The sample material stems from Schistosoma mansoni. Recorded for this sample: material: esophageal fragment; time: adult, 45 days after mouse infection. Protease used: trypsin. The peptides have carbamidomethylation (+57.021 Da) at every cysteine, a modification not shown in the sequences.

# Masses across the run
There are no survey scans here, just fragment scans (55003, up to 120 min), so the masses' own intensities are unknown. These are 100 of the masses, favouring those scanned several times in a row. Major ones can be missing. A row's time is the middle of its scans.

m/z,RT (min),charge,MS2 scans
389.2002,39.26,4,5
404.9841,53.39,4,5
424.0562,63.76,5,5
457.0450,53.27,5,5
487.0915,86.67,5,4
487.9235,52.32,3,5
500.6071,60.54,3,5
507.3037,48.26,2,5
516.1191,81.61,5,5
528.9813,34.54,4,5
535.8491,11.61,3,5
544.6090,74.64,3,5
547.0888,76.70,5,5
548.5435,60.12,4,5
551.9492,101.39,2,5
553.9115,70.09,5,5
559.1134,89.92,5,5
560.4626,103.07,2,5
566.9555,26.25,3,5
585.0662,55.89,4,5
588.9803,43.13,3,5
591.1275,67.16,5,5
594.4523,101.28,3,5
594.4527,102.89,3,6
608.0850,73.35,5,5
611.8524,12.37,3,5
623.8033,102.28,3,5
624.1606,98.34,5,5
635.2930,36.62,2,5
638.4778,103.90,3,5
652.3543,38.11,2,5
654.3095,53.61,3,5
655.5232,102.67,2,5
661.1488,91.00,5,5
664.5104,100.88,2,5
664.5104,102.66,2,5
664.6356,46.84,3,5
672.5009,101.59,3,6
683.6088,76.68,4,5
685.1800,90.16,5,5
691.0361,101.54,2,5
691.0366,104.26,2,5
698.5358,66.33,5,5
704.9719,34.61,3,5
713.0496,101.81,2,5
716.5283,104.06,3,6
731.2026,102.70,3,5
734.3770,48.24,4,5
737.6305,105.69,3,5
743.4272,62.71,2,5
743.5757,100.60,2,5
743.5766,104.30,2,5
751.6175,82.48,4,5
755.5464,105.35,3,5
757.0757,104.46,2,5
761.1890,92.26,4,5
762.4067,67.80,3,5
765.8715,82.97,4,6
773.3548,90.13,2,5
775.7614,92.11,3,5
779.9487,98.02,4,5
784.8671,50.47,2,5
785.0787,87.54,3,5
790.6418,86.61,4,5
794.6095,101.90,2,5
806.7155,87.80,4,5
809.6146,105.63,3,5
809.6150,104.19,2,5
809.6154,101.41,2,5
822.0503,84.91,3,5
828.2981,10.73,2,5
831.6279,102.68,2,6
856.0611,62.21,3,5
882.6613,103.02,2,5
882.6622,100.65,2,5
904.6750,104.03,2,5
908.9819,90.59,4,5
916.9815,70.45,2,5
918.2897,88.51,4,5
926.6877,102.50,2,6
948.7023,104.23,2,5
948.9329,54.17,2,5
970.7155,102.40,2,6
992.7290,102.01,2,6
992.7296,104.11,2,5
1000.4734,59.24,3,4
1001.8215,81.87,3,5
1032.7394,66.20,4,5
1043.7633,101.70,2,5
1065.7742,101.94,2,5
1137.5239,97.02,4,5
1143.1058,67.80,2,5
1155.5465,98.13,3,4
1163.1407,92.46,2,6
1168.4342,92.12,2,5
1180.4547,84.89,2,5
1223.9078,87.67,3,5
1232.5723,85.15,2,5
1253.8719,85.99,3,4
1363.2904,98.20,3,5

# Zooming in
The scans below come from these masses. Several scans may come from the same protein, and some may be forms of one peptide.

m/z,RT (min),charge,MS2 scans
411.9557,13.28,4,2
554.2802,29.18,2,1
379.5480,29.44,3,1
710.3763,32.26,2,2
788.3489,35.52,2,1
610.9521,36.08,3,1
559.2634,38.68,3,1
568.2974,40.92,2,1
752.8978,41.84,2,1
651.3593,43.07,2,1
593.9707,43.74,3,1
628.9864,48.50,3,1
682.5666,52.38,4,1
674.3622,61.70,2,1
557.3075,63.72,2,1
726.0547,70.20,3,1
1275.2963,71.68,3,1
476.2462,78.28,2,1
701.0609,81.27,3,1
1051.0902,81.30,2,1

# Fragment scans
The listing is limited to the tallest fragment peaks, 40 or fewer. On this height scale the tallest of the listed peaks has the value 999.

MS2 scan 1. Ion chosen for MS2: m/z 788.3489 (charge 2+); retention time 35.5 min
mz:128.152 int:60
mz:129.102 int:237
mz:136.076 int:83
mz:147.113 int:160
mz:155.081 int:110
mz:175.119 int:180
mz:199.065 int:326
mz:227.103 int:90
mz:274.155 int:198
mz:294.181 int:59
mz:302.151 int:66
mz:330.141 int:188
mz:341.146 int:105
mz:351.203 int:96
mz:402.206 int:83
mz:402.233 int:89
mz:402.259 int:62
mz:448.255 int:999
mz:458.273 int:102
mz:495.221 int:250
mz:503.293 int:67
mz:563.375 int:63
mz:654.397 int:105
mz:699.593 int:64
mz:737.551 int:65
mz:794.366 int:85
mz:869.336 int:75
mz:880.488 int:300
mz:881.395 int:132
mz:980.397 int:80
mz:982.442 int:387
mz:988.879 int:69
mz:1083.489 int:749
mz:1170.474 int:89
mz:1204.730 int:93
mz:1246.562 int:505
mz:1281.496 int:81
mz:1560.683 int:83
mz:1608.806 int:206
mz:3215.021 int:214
Annotated peaks:
mz,ion
175.119,y1 +R
503.293,y4 +NLT
794.366,y6 +CM
881.395,y7 +S
982.442,y8 +T
1083.489,y9 +T
1246.562,y10 +Y
330.141,b3 +NSQ
302.151,a3
136.076,imm Y
Possible peptides:
1. NSQYTTSCMNLTR, very high
Protein: UBA domain-containing protein (A0A5K4FD85)

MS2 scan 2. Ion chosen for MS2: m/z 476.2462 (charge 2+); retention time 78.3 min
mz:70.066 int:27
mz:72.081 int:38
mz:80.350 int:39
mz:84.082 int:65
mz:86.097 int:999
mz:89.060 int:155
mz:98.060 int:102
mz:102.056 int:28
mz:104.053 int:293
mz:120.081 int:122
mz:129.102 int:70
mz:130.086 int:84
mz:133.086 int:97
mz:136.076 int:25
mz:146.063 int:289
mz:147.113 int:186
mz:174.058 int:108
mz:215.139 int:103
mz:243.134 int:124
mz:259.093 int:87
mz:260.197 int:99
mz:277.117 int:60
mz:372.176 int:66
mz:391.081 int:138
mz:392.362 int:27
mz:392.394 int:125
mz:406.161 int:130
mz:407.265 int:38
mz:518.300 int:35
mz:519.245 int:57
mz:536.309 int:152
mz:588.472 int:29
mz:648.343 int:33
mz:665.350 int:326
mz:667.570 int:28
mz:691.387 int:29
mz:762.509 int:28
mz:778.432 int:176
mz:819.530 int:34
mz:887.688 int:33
Annotated peaks:
mz,ion
147.113,y1 +K
260.197,y2 +I
407.265,y3 +F
536.309,y4 +E
665.350,y5 +E
778.432,y6 +L
174.058,b1 +(+42.01)-M
129.102,y1-H2O
130.086,y1-NH3
518.300,y4-H2O
146.063,a1
215.139,LE-CO internal
243.134,LE internal
259.093,EE internal
277.117,EF internal
372.176,LEE internal
406.161,EEF internal
519.245,LEEF internal
84.082,imm K-NH3
86.097,imm L/I
102.056,imm E
104.053,imm M
120.081,imm F
Possible peptides:
1. (+42.01)-MLEEFIK, very high
Protein: Tegument-associated antigen (B8YCP4)

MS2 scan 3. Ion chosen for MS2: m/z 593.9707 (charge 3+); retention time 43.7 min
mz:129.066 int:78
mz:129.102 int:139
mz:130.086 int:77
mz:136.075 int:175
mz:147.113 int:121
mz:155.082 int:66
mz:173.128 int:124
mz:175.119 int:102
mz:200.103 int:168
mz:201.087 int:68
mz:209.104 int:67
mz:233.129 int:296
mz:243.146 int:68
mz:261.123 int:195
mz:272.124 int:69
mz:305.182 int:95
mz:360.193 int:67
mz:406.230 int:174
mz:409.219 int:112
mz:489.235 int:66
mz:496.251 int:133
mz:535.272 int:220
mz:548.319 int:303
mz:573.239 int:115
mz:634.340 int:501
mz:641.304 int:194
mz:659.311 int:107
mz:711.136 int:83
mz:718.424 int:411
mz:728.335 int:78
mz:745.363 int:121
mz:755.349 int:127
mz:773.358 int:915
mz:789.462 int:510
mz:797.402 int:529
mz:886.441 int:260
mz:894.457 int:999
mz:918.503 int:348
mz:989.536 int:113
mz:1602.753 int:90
Annotated peaks:
mz,ion
147.113,y1 +K
305.182,y3 +SA
406.230,y4 +T
535.272,y5 +E
634.340,y6 +V
797.402,y7 +Y
894.457,y8 +P
409.219,b4
496.251,b5 +S
659.311,b6 +Y
773.358,b7 +N
886.441,b8 +I
129.102,y1-H2O
130.086,y1-NH3
989.536,y9-H2O
641.304,b6-H2O
755.349,b7-H2O
173.128,a2
745.363,a7
209.104,AH internal
233.129,PY-CO internal
261.123,PY internal
360.193,PYV internal
489.235,PYVE internal
136.075,imm Y
Possible peptides:
1. SLAHSYNIPYVETSAK, very high
Protein: small monomeric GTPase (Smras1, Q26560)
Probable second peptide in the scan: AGAAEAGLPLYR, charge 2, m/z 594.82; its peaks: b2 129.066, y1 175.119, b3 200.103, y4 548.319, y6 718.424, y7 789.462, y8 918.503

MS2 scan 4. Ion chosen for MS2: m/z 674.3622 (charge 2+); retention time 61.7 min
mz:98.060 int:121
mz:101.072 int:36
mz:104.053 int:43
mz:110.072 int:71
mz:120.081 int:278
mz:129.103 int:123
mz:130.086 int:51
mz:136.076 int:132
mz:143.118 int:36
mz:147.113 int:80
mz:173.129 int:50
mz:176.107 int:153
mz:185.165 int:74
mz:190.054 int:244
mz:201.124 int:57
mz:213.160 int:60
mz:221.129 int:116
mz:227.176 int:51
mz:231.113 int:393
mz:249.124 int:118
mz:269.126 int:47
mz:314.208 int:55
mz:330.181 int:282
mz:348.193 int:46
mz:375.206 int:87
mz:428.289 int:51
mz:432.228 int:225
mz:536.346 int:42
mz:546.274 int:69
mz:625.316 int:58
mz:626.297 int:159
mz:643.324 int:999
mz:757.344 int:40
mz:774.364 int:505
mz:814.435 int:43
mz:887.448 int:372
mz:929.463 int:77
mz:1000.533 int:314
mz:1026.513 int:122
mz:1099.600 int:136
Annotated peaks:
mz,ion
147.113,y1 +K
375.206,y3 +PM
432.228,y4 +G
546.274,y5 +N
643.324,y6 +P
774.364,y7 +M
887.448,y8 +L
1000.533,y9 +L
1099.600,y10 +V
249.124,b2 +FT
348.193,b3 +V
129.103,y1-H2O
130.086,y1-NH3
626.297,y6-NH3
757.344,y7-NH3
231.113,b2-H2O
330.181,b3-H2O
221.129,a2
173.129,TV-CO internal
185.165,VL-CO internal
201.124,TV internal
213.160,VL internal
227.176,LL internal
269.126,PNG internal
314.208,TVL internal
104.053,imm M
120.081,imm F
Possible peptides:
1. FTVLLMPNGPMK, very high
Protein: Proliferation-associated protein 2G4, 38kDa (M24 family) (A0A3Q0KPU0)

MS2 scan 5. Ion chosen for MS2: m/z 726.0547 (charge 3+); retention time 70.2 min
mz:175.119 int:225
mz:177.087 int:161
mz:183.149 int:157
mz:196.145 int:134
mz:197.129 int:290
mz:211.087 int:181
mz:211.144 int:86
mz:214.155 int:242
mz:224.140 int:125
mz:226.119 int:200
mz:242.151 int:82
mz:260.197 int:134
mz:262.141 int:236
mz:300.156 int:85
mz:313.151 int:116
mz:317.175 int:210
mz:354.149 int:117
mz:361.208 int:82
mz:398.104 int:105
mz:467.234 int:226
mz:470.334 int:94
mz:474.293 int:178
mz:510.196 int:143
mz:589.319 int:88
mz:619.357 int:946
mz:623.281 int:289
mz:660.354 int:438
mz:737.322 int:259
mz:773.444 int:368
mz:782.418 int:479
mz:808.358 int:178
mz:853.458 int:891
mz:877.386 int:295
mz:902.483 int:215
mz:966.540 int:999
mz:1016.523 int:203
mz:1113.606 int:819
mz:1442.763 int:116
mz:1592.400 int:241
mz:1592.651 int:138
Annotated peaks:
mz,ion
175.119,y1 +R
619.357,y5
782.418,y6 +Y
853.458,y7 +A
966.540,y8 +L
1113.606,y9 +F
242.151,b2 +QL
224.140,b2-H2O
214.155,a2
Possible peptides:
1. QLYSEISNKFLAYPFSLR, high
Protein: Proliferation-associated protein 2G4, 38kDa (M24 family) (A0A3Q0KPU0)

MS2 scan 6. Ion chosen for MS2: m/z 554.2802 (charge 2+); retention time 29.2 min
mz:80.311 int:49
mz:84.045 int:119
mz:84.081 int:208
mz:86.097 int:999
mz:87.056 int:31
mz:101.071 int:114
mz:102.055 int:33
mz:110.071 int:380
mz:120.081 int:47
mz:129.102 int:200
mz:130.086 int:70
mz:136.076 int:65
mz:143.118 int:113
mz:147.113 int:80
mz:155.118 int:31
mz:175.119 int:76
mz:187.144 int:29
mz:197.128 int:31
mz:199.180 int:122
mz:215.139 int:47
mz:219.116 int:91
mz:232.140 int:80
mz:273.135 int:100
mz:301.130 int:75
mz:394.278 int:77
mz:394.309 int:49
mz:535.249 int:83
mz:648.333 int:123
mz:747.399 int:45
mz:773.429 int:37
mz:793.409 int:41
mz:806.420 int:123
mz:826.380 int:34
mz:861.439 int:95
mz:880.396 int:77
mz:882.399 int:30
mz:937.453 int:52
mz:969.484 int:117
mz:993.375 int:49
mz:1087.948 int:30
Annotated peaks:
mz,ion
175.119,y1 +R
232.140,y2 +G
535.249,y5 +TSD
648.333,y6 +I
747.399,y7 +V
861.439,y8 +N
219.116,a2
86.097,imm L/I
87.056,imm N
Possible peptides:
1. M(+15.99)VNVITSDGR, high
Protein: U6 snRNA-associated Sm-like protein LSm8 (LSM8, A0A3Q0KTE3)

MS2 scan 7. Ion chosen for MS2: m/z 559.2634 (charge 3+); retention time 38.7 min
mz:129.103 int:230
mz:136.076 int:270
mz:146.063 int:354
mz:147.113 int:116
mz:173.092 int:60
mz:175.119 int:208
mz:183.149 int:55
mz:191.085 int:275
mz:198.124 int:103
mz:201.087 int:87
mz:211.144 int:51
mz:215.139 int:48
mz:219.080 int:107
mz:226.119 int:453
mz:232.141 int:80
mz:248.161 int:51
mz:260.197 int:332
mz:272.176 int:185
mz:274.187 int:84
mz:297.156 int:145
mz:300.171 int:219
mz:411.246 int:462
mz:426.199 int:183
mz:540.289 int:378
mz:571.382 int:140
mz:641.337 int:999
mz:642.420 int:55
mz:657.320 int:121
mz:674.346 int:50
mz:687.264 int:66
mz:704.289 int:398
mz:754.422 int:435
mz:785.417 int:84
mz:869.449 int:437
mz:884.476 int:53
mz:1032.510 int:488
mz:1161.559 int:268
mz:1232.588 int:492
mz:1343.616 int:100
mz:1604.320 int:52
Annotated peaks:
mz,ion
175.119,y1 +R
274.187,y2 +V
411.246,y3 +H
540.289,y4 +E
641.337,y5 +T
754.422,y6 +I
869.449,y7 +D
1032.510,y8 +Y
1161.559,y9 +E
1232.588,y10 +A
219.080,b2 +MS
1343.616,y11-NH3
191.085,a2
173.092,AE-CO internal
198.124,PQ-CO internal
201.087,AE internal
215.139,IT internal
226.119,PQ internal
297.156,PQA internal
426.199,PQAE internal
704.289,PQAEYD internal
136.076,imm Y
Possible peptides:
1. MSPQAEYDITEHVR, very high
Protein: Tegument-associated antigen (B8YCP4)

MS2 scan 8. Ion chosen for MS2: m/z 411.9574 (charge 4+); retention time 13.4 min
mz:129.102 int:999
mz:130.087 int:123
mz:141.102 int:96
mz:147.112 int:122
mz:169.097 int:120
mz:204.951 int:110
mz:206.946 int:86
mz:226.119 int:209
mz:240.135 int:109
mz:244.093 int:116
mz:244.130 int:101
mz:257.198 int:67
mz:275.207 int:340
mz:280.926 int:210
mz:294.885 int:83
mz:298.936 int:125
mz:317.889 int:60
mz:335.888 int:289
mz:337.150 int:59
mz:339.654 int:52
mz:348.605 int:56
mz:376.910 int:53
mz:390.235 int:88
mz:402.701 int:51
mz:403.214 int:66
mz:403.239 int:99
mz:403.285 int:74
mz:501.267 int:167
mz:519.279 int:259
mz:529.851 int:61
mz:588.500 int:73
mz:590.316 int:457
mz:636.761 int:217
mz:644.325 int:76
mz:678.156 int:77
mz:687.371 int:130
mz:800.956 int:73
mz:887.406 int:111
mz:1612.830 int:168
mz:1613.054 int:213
Annotated peaks: none
Possible peptides: unassigned

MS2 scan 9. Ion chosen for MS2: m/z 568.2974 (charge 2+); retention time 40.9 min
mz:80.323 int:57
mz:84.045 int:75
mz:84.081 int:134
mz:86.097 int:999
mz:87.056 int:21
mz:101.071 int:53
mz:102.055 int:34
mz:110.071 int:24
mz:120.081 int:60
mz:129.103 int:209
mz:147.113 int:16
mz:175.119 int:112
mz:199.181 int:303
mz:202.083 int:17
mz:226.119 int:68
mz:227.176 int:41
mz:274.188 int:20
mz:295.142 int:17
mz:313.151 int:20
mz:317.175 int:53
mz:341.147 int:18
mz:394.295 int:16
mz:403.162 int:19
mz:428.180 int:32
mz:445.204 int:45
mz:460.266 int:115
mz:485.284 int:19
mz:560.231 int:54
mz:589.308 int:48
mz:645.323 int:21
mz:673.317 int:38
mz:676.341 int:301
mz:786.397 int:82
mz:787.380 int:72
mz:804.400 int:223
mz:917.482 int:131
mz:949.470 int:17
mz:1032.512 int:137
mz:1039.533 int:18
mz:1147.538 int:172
Annotated peaks:
mz,ion
175.119,y1 +R
460.266,b4
676.341,b6 +TD
787.380,b7-H2O
84.045,imm E-H2O
84.081,imm K-NH3
102.055,imm E
Possible peptides:
1. MTVKTDERR, low
Protein: Afadin (A0A5K4F3K5), if the peptide is right
Probable second peptide in the scan: IISNKDDIQSEWVR, charge 3, m/z 568.30; its peaks: b2 227.176, y2 274.188, y4 589.308, b7 786.397, y6 804.400, y7 917.482, y8 1032.512, y9 1147.538

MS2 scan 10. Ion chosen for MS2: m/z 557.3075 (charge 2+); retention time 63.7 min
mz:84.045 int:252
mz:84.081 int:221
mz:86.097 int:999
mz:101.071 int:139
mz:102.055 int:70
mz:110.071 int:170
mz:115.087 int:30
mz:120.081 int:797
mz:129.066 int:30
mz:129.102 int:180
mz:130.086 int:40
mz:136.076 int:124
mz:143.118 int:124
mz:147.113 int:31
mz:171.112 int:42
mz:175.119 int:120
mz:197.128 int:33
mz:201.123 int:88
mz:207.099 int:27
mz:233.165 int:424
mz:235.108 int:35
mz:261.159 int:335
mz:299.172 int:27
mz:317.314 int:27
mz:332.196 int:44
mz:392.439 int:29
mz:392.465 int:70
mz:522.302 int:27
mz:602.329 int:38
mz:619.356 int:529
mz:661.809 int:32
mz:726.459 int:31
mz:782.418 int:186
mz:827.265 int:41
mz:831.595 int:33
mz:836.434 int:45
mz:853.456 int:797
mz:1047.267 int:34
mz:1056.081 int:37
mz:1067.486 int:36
Compared with scan 5, the neutral mass is about 1062.54 Da lighter. Shared peaks include that scan's y1, y5, y6 and y7.
Annotated peaks:
mz,ion
175.119,y1 +R
522.302,y4 +FSL
619.356,y5 +P
782.418,y6 +Y
853.456,y7 +A
261.159,b2 +FL
332.196,b3 +A
602.329,y5-NH3
836.434,y7-NH3
233.165,a2
201.123,SL internal
235.108,AY internal
86.097,imm L/I
120.081,imm F
136.076,imm Y
Possible peptides:
1. FLAYPFSLR, very high
Protein: Proliferation-associated protein 2G4, 38kDa (M24 family) (A0A3Q0KPU0)

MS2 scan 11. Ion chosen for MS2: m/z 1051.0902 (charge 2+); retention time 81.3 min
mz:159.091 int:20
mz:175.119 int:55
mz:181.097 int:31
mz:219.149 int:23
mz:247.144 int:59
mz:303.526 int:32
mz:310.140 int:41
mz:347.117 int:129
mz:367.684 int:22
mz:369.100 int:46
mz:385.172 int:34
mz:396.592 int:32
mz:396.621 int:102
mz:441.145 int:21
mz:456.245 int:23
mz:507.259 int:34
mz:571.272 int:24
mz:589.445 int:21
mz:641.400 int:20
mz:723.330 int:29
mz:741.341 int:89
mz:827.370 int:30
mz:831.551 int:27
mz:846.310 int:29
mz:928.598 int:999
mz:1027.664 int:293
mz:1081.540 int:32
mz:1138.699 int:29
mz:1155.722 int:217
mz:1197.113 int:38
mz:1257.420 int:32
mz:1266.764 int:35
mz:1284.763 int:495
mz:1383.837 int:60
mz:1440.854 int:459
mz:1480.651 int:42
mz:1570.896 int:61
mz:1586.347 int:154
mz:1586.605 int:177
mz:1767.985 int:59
Annotated peaks:
mz,ion
175.119,y1 +R
831.551,y7
928.598,y8 +P
1027.664,y9 +V
1155.722,y10 +Q
1284.763,y11 +E
1383.837,y12 +V
1440.854,y13 +G
1767.985,y16 +PTE
247.144,b2 +VF
1138.699,y10-NH3
1266.764,y11-H2O
219.149,a2
385.172,PTEG internal
456.245,VEQV internal
641.400,PLGLFI internal
Possible peptides:
1. VFSPTEGVEQVPLGLFIIR, very high
Protein: U6 snRNA-associated Sm-like protein LSm8 (LSM8, A0A3Q0KTE3)

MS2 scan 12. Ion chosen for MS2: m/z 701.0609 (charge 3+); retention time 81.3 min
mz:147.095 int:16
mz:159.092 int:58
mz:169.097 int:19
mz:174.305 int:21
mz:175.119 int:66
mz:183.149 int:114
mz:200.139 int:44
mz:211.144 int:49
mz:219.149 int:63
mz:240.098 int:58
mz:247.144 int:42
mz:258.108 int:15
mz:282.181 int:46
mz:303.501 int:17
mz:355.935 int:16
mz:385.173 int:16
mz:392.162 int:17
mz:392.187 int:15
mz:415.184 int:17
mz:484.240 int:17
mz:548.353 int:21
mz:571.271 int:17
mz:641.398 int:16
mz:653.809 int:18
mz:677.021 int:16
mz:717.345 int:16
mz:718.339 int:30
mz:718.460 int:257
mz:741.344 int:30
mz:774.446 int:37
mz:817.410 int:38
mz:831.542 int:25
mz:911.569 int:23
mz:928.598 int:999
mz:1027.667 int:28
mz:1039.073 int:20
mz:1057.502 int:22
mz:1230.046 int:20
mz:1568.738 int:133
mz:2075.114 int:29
Same neutral mass as scan 11, at another charge and at about the same time. The peaks in common include scan 11's b2, y1, y7, y8 and y9.
Annotated peaks:
mz,ion
175.119,y1 +R
548.353,y4 +FII
718.460,y6 +GL
831.542,y7 +L
928.598,y8 +P
1027.667,y9 +V
247.144,b2 +VF
718.339,b7
817.410,b8 +V
911.569,y8-NH3
219.149,a2
183.149,PL-CO internal
211.144,PL internal
240.098,EQ-H2O internal
258.108,EQ internal
385.173,PTEG internal
415.184,SPTE internal
484.240,PTEGV internal
641.398,PLGLFI internal
Possible peptides:
1. VFSPTEGVEQVPLGLFIIR, very high
Protein: U6 snRNA-associated Sm-like protein LSm8 (LSM8, A0A3Q0KTE3)

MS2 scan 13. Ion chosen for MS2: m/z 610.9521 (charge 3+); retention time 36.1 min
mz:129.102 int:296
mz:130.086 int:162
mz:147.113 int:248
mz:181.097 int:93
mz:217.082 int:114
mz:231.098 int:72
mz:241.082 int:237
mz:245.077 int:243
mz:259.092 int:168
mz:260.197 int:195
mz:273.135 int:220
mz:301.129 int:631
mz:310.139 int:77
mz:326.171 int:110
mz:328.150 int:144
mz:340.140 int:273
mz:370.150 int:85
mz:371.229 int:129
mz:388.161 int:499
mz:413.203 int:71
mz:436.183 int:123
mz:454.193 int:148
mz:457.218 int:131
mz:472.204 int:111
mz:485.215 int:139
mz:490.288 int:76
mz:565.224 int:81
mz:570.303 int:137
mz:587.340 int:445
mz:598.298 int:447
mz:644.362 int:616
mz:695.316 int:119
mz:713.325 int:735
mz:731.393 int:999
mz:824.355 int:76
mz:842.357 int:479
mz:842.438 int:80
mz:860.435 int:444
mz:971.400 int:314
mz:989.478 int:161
Annotated peaks:
mz,ion
147.113,y1 +K
260.197,y2 +I
490.288,y4 +TE
587.340,y5 +P
644.362,y6 +G
731.393,y7 +S
860.435,y8 +E
989.478,y9 +E
301.129,b2 +HY
388.161,b3 +S
485.215,b4 +P
598.298,b5 +I
713.325,b6 +D
129.102,y1-H2O
130.086,y1-NH3
371.229,y3-H2O
370.150,b3-H2O
695.316,b6-H2O
824.355,b7-H2O
273.135,a2
457.218,a4
570.303,a5
217.082,ES internal
231.098,TE internal
241.082,EE-H2O internal
245.077,DE internal
259.092,EE internal
310.139,PTE-H2O internal
326.171,PID internal
328.150,PTE internal
413.203,SPID internal
Possible peptides:
1. HYSPIDEEESGPTEIK, very high
Protein: Proliferation-associated protein 2G4, 38kDa (M24 family) (A0A3Q0KPU0)

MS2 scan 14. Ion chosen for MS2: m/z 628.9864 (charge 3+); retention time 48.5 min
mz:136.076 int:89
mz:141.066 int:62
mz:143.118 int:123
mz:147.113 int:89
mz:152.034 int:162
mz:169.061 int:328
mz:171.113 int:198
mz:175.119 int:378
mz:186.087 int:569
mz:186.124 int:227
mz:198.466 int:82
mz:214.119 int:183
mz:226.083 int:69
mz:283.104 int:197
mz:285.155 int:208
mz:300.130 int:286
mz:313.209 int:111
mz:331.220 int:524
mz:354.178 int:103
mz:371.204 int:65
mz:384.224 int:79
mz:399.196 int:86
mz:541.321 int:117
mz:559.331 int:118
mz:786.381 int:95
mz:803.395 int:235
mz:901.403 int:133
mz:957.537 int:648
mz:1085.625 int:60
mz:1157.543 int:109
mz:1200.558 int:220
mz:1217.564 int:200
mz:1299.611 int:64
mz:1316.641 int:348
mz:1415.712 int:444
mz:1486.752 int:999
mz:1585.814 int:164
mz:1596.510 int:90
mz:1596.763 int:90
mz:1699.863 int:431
Annotated peaks:
mz,ion
175.119,y1 +R
331.220,y2 +R
559.331,y4 +LD
803.395,y6 +ED
1217.564,y10
1316.641,y11 +V
1415.712,y12 +V
1486.752,y13 +A
1585.814,y14 +V
1699.863,y15 +N
186.087,b2 +GQ
300.130,b3 +N
399.196,b4 +V
313.209,y2-H2O
541.321,y4-H2O
786.381,y6-NH3
901.403,y7-NH3
1200.558,y10-NH3
1299.611,y11-NH3
169.061,b2-NH3
283.104,b3-NH3
371.204,a4
143.118,VA-CO internal
171.113,VA internal
186.124,NV-CO internal
214.119,NV internal
285.155,NVA internal
384.224,NVAV internal
Possible peptides:
1. GQNVAVVGELDEDLDRR, very high
Protein: U6 snRNA-associated Sm-like protein LSm8 (LSM8, A0A3Q0KTE3)

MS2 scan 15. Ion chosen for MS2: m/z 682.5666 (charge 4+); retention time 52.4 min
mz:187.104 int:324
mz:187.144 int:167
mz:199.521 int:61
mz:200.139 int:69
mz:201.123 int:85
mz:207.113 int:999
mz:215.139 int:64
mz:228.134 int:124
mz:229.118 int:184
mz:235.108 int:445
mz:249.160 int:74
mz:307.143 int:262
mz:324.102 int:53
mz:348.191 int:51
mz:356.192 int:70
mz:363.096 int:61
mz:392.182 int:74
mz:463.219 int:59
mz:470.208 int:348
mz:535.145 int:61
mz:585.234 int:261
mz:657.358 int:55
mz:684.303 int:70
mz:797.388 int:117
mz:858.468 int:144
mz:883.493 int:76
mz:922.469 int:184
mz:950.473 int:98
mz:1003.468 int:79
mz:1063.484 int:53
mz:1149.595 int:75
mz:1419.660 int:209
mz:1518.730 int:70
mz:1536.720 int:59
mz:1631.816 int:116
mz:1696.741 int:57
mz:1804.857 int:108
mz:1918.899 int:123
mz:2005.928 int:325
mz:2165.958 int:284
Annotated peaks:
mz,ion
307.143,y2 +CK
470.208,y3 +Y
585.234,y4 +D
684.303,y5 +V
797.388,y6 +L
1063.484,y8 +HE
1419.660,y11 +AER
1518.730,y12 +V
1631.816,y13 +L
1918.899,y16 +DGD
2005.928,y17 +S
1003.468,y17^2
2165.958,y18 +C
235.108,b2 +AY
348.191,b3 +L
463.219,b4 +D
207.113,a2
201.123,LD-CO internal
229.118,LD internal
324.102,YC internal
363.096,CSD internal
392.182,YLD internal
Possible peptides:
1. AYLDVCSDGDLVAERHELVDYCK, very high
Protein: Tegument-associated antigen (B8YCP4)

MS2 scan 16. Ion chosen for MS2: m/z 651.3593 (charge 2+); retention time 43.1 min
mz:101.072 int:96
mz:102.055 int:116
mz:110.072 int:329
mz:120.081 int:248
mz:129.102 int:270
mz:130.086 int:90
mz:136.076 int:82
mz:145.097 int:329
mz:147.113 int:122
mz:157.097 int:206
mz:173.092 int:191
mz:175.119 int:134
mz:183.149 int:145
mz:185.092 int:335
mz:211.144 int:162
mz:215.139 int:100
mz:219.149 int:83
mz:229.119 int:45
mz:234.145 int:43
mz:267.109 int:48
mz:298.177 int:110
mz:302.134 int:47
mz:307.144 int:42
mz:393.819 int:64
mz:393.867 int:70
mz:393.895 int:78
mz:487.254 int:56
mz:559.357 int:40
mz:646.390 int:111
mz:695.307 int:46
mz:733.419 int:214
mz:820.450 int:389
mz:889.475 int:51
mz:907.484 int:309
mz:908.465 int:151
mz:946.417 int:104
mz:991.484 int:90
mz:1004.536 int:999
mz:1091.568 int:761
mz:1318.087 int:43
Annotated peaks:
mz,ion
175.119,y1 +R
559.357,y5
646.390,y6 +S
733.419,y7 +S
820.450,y8 +S
907.484,y9 +S
1004.536,y10 +P
1091.568,y11 +S
211.144,b2 +LP
298.177,b3 +S
889.475,y9-H2O
183.149,a2
157.097,PS-CO internal
185.092,PS internal
Possible peptides:
1. LPSPSSSSALSLR, very high
Protein: UBA domain-containing protein (A0A5K4FD85)

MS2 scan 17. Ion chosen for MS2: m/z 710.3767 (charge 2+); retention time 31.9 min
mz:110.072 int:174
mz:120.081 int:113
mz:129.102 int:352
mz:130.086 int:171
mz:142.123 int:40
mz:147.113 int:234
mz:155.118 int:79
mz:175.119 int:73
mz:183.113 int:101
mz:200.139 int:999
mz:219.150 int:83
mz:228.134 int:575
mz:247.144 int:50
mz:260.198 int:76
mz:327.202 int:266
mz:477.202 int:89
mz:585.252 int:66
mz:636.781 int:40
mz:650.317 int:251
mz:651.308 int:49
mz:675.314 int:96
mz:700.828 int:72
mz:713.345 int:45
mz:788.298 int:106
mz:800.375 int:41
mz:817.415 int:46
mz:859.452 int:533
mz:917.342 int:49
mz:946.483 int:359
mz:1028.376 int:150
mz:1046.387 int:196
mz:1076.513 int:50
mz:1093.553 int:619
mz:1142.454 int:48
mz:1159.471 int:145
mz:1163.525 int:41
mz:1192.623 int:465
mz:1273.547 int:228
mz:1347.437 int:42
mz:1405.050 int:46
Annotated peaks:
mz,ion
147.113,y1 +K
859.452,y7
946.483,y8 +S
1093.553,y9 +F
1192.623,y10 +V
228.134,b2 +NI
327.202,b3 +V
129.102,y1-H2O
130.086,y1-NH3
200.139,a2
219.150,VF-CO internal
247.144,VF internal
585.252,PTEEQ internal
713.345,PTEEQK internal
120.081,imm F
Possible peptides:
1. NIVFSPTEEQKK, high
Protein: Proliferation-associated protein 2G4, 38kDa (M24 family) (A0A3Q0KPU0)

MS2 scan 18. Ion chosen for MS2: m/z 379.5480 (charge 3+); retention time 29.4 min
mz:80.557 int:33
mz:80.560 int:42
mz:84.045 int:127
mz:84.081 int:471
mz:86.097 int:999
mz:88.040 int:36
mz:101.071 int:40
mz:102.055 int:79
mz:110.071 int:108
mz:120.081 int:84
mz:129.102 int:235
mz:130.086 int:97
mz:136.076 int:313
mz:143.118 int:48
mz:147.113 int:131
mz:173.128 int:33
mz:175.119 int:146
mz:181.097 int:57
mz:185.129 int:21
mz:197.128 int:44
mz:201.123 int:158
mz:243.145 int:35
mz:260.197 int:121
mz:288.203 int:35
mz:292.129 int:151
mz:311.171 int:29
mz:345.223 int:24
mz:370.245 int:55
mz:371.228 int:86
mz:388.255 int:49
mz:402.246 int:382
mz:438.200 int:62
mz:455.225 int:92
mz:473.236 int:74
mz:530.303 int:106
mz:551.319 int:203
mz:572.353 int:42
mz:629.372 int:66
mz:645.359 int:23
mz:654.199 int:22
Annotated peaks:
mz,ion
147.113,y1 +K
260.197,y2 +L
388.255,y3 +Q
551.319,y4 +Y
243.145,b2 +KN
473.236,b4 +ET
129.102,y1-H2O
130.086,y1-NH3
370.245,y3-H2O
371.228,y3-NH3
455.225,b4-H2O
292.129,YQ internal
84.045,imm E-H2O
84.081,imm K-NH3
86.097,imm L/I
101.071,imm Q
102.055,imm E
136.076,imm Y
Possible peptides:
1. KNETLYQLK, very high
Protein: Proliferation-associated protein 2G4, 38kDa (M24 family) (A0A3Q0KPU0)

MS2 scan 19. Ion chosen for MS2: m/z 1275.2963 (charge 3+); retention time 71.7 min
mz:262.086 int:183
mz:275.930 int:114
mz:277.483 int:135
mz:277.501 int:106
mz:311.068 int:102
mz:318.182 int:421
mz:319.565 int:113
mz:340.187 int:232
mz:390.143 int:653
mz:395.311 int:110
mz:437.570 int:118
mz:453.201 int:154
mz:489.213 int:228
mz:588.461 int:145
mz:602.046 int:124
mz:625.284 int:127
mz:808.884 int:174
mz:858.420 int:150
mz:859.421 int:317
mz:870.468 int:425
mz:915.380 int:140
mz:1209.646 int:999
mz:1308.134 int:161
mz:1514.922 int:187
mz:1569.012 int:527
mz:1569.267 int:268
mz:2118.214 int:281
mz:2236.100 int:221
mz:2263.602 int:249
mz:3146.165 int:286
Annotated peaks: none
Possible peptides: no peptide assigned

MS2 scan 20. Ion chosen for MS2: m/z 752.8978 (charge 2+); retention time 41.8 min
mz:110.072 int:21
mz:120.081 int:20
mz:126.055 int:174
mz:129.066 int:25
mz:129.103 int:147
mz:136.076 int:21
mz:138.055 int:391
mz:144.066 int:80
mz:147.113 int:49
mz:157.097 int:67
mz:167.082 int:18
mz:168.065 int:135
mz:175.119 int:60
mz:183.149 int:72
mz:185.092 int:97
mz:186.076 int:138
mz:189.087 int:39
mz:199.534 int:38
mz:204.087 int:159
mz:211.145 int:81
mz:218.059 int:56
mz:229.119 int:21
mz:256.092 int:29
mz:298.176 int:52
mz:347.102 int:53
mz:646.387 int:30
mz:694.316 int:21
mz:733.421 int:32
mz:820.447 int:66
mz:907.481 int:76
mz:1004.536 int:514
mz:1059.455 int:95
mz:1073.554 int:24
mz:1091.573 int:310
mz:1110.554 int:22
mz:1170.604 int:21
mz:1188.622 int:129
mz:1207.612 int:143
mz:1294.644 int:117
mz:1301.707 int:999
Annotated peaks:
mz,ion
175.119,y1 +R
646.387,y6
733.421,y7 +S
820.447,y8 +S
907.481,y9 +S
1004.536,y10 +P
1091.573,y11 +S
1188.622,y12 +P
211.145,b2 +LP
298.176,b3 +S
1073.554,y11-H2O
1170.604,y12-H2O
183.149,a2
138.055,oxonium HexNAc fragment
144.066,oxonium HexNAc fragment
168.065,oxonium HexNAc-2H2O
186.076,oxonium HexNAc-H2O
204.087,oxonium HexNAc
1301.707,Y0
157.097,PS-CO internal
167.082,PS-H2O internal
185.092,PS internal
Possible peptides:
1. LPSPSSSSALSLR + O-linked sugar of composition HexNAc1 (+203.079 Da) (site open), high
Protein: UBA domain-containing protein (A0A5K4FD85)

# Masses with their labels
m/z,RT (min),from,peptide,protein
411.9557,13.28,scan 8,unknown,-
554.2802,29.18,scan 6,M(+15.99)VNVITSDGR,LSM8
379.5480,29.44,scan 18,KNETLYQLK,"Proliferation-associated protein 2G4, 38kDa (M24 family) (A0A3Q0KPU0)"
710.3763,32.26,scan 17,NIVFSPTEEQKK,"Proliferation-associated protein 2G4, 38kDa (M24 family) (A0A3Q0KPU0)"
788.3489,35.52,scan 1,NSQYTTSCMNLTR,UBA domain-containing protein (A0A5K4FD85)
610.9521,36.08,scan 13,HYSPIDEEESGPTEIK,"Proliferation-associated protein 2G4, 38kDa (M24 family) (A0A3Q0KPU0)"
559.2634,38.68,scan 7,MSPQAEYDITEHVR,Tegument-associated antigen (B8YCP4)
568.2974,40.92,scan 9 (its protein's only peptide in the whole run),MTVKTDERR (uncertain),"Afadin (A0A5K4F3K5), if the peptide is right (rests on one peptide)"
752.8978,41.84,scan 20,"LPSPSSSSALSLR and O-linked sugar of composition HexNAc1 (+203.079 Da), position not fixed by the fragments",UBA domain-containing protein (A0A5K4FD85)
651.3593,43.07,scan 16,LPSPSSSSALSLR,UBA domain-containing protein (A0A5K4FD85)
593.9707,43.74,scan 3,SLAHSYNIPYVETSAK,Smras1
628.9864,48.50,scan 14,GQNVAVVGELDEDLDRR,LSM8
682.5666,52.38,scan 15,AYLDVCSDGDLVAERHELVDYCK,Tegument-associated antigen (B8YCP4)
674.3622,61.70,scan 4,FTVLLMPNGPMK,"Proliferation-associated protein 2G4, 38kDa (M24 family) (A0A3Q0KPU0)"
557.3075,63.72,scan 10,FLAYPFSLR,"Proliferation-associated protein 2G4, 38kDa (M24 family) (A0A3Q0KPU0)"
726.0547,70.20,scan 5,QLYSEISNKFLAYPFSLR,"Proliferation-associated protein 2G4, 38kDa (M24 family) (A0A3Q0KPU0)"
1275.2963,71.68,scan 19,unknown,-
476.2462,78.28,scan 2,(+42.01)-MLEEFIK,Tegument-associated antigen (B8YCP4)
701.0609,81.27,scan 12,VFSPTEGVEQVPLGLFIIR,LSM8
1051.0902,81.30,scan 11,VFSPTEGVEQVPLGLFIIR,LSM8

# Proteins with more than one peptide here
- Scans 1, 16 and 20: 2 peptides of UBA domain-containing protein (A0A5K4FD85). These scans cover residues 50-62 and 107-119 of its 181 residues.
- Scans 2, 7 and 15: 3 peptides of Tegument-associated antigen (B8YCP4). These scans cover residues 1-30 and 99-112 of its 183 residues.
- Scans 4, 5, 10, 13, 17 and 18: 6 peptides of Proliferation-associated protein 2G4, 38kDa (M24 family) (A0A3Q0KPU0). These scans cover residues 88-103, 202-213, 251-259, 265-282 and 322-333 of its 383 residues.
- Scans 6, 11, 12 and 14: 3 peptides of U6 snRNA-associated Sm-like protein LSm8 (LSM8, A0A3Q0KTE3). These scans cover residues 12-21 and 45-80 of its 96 residues.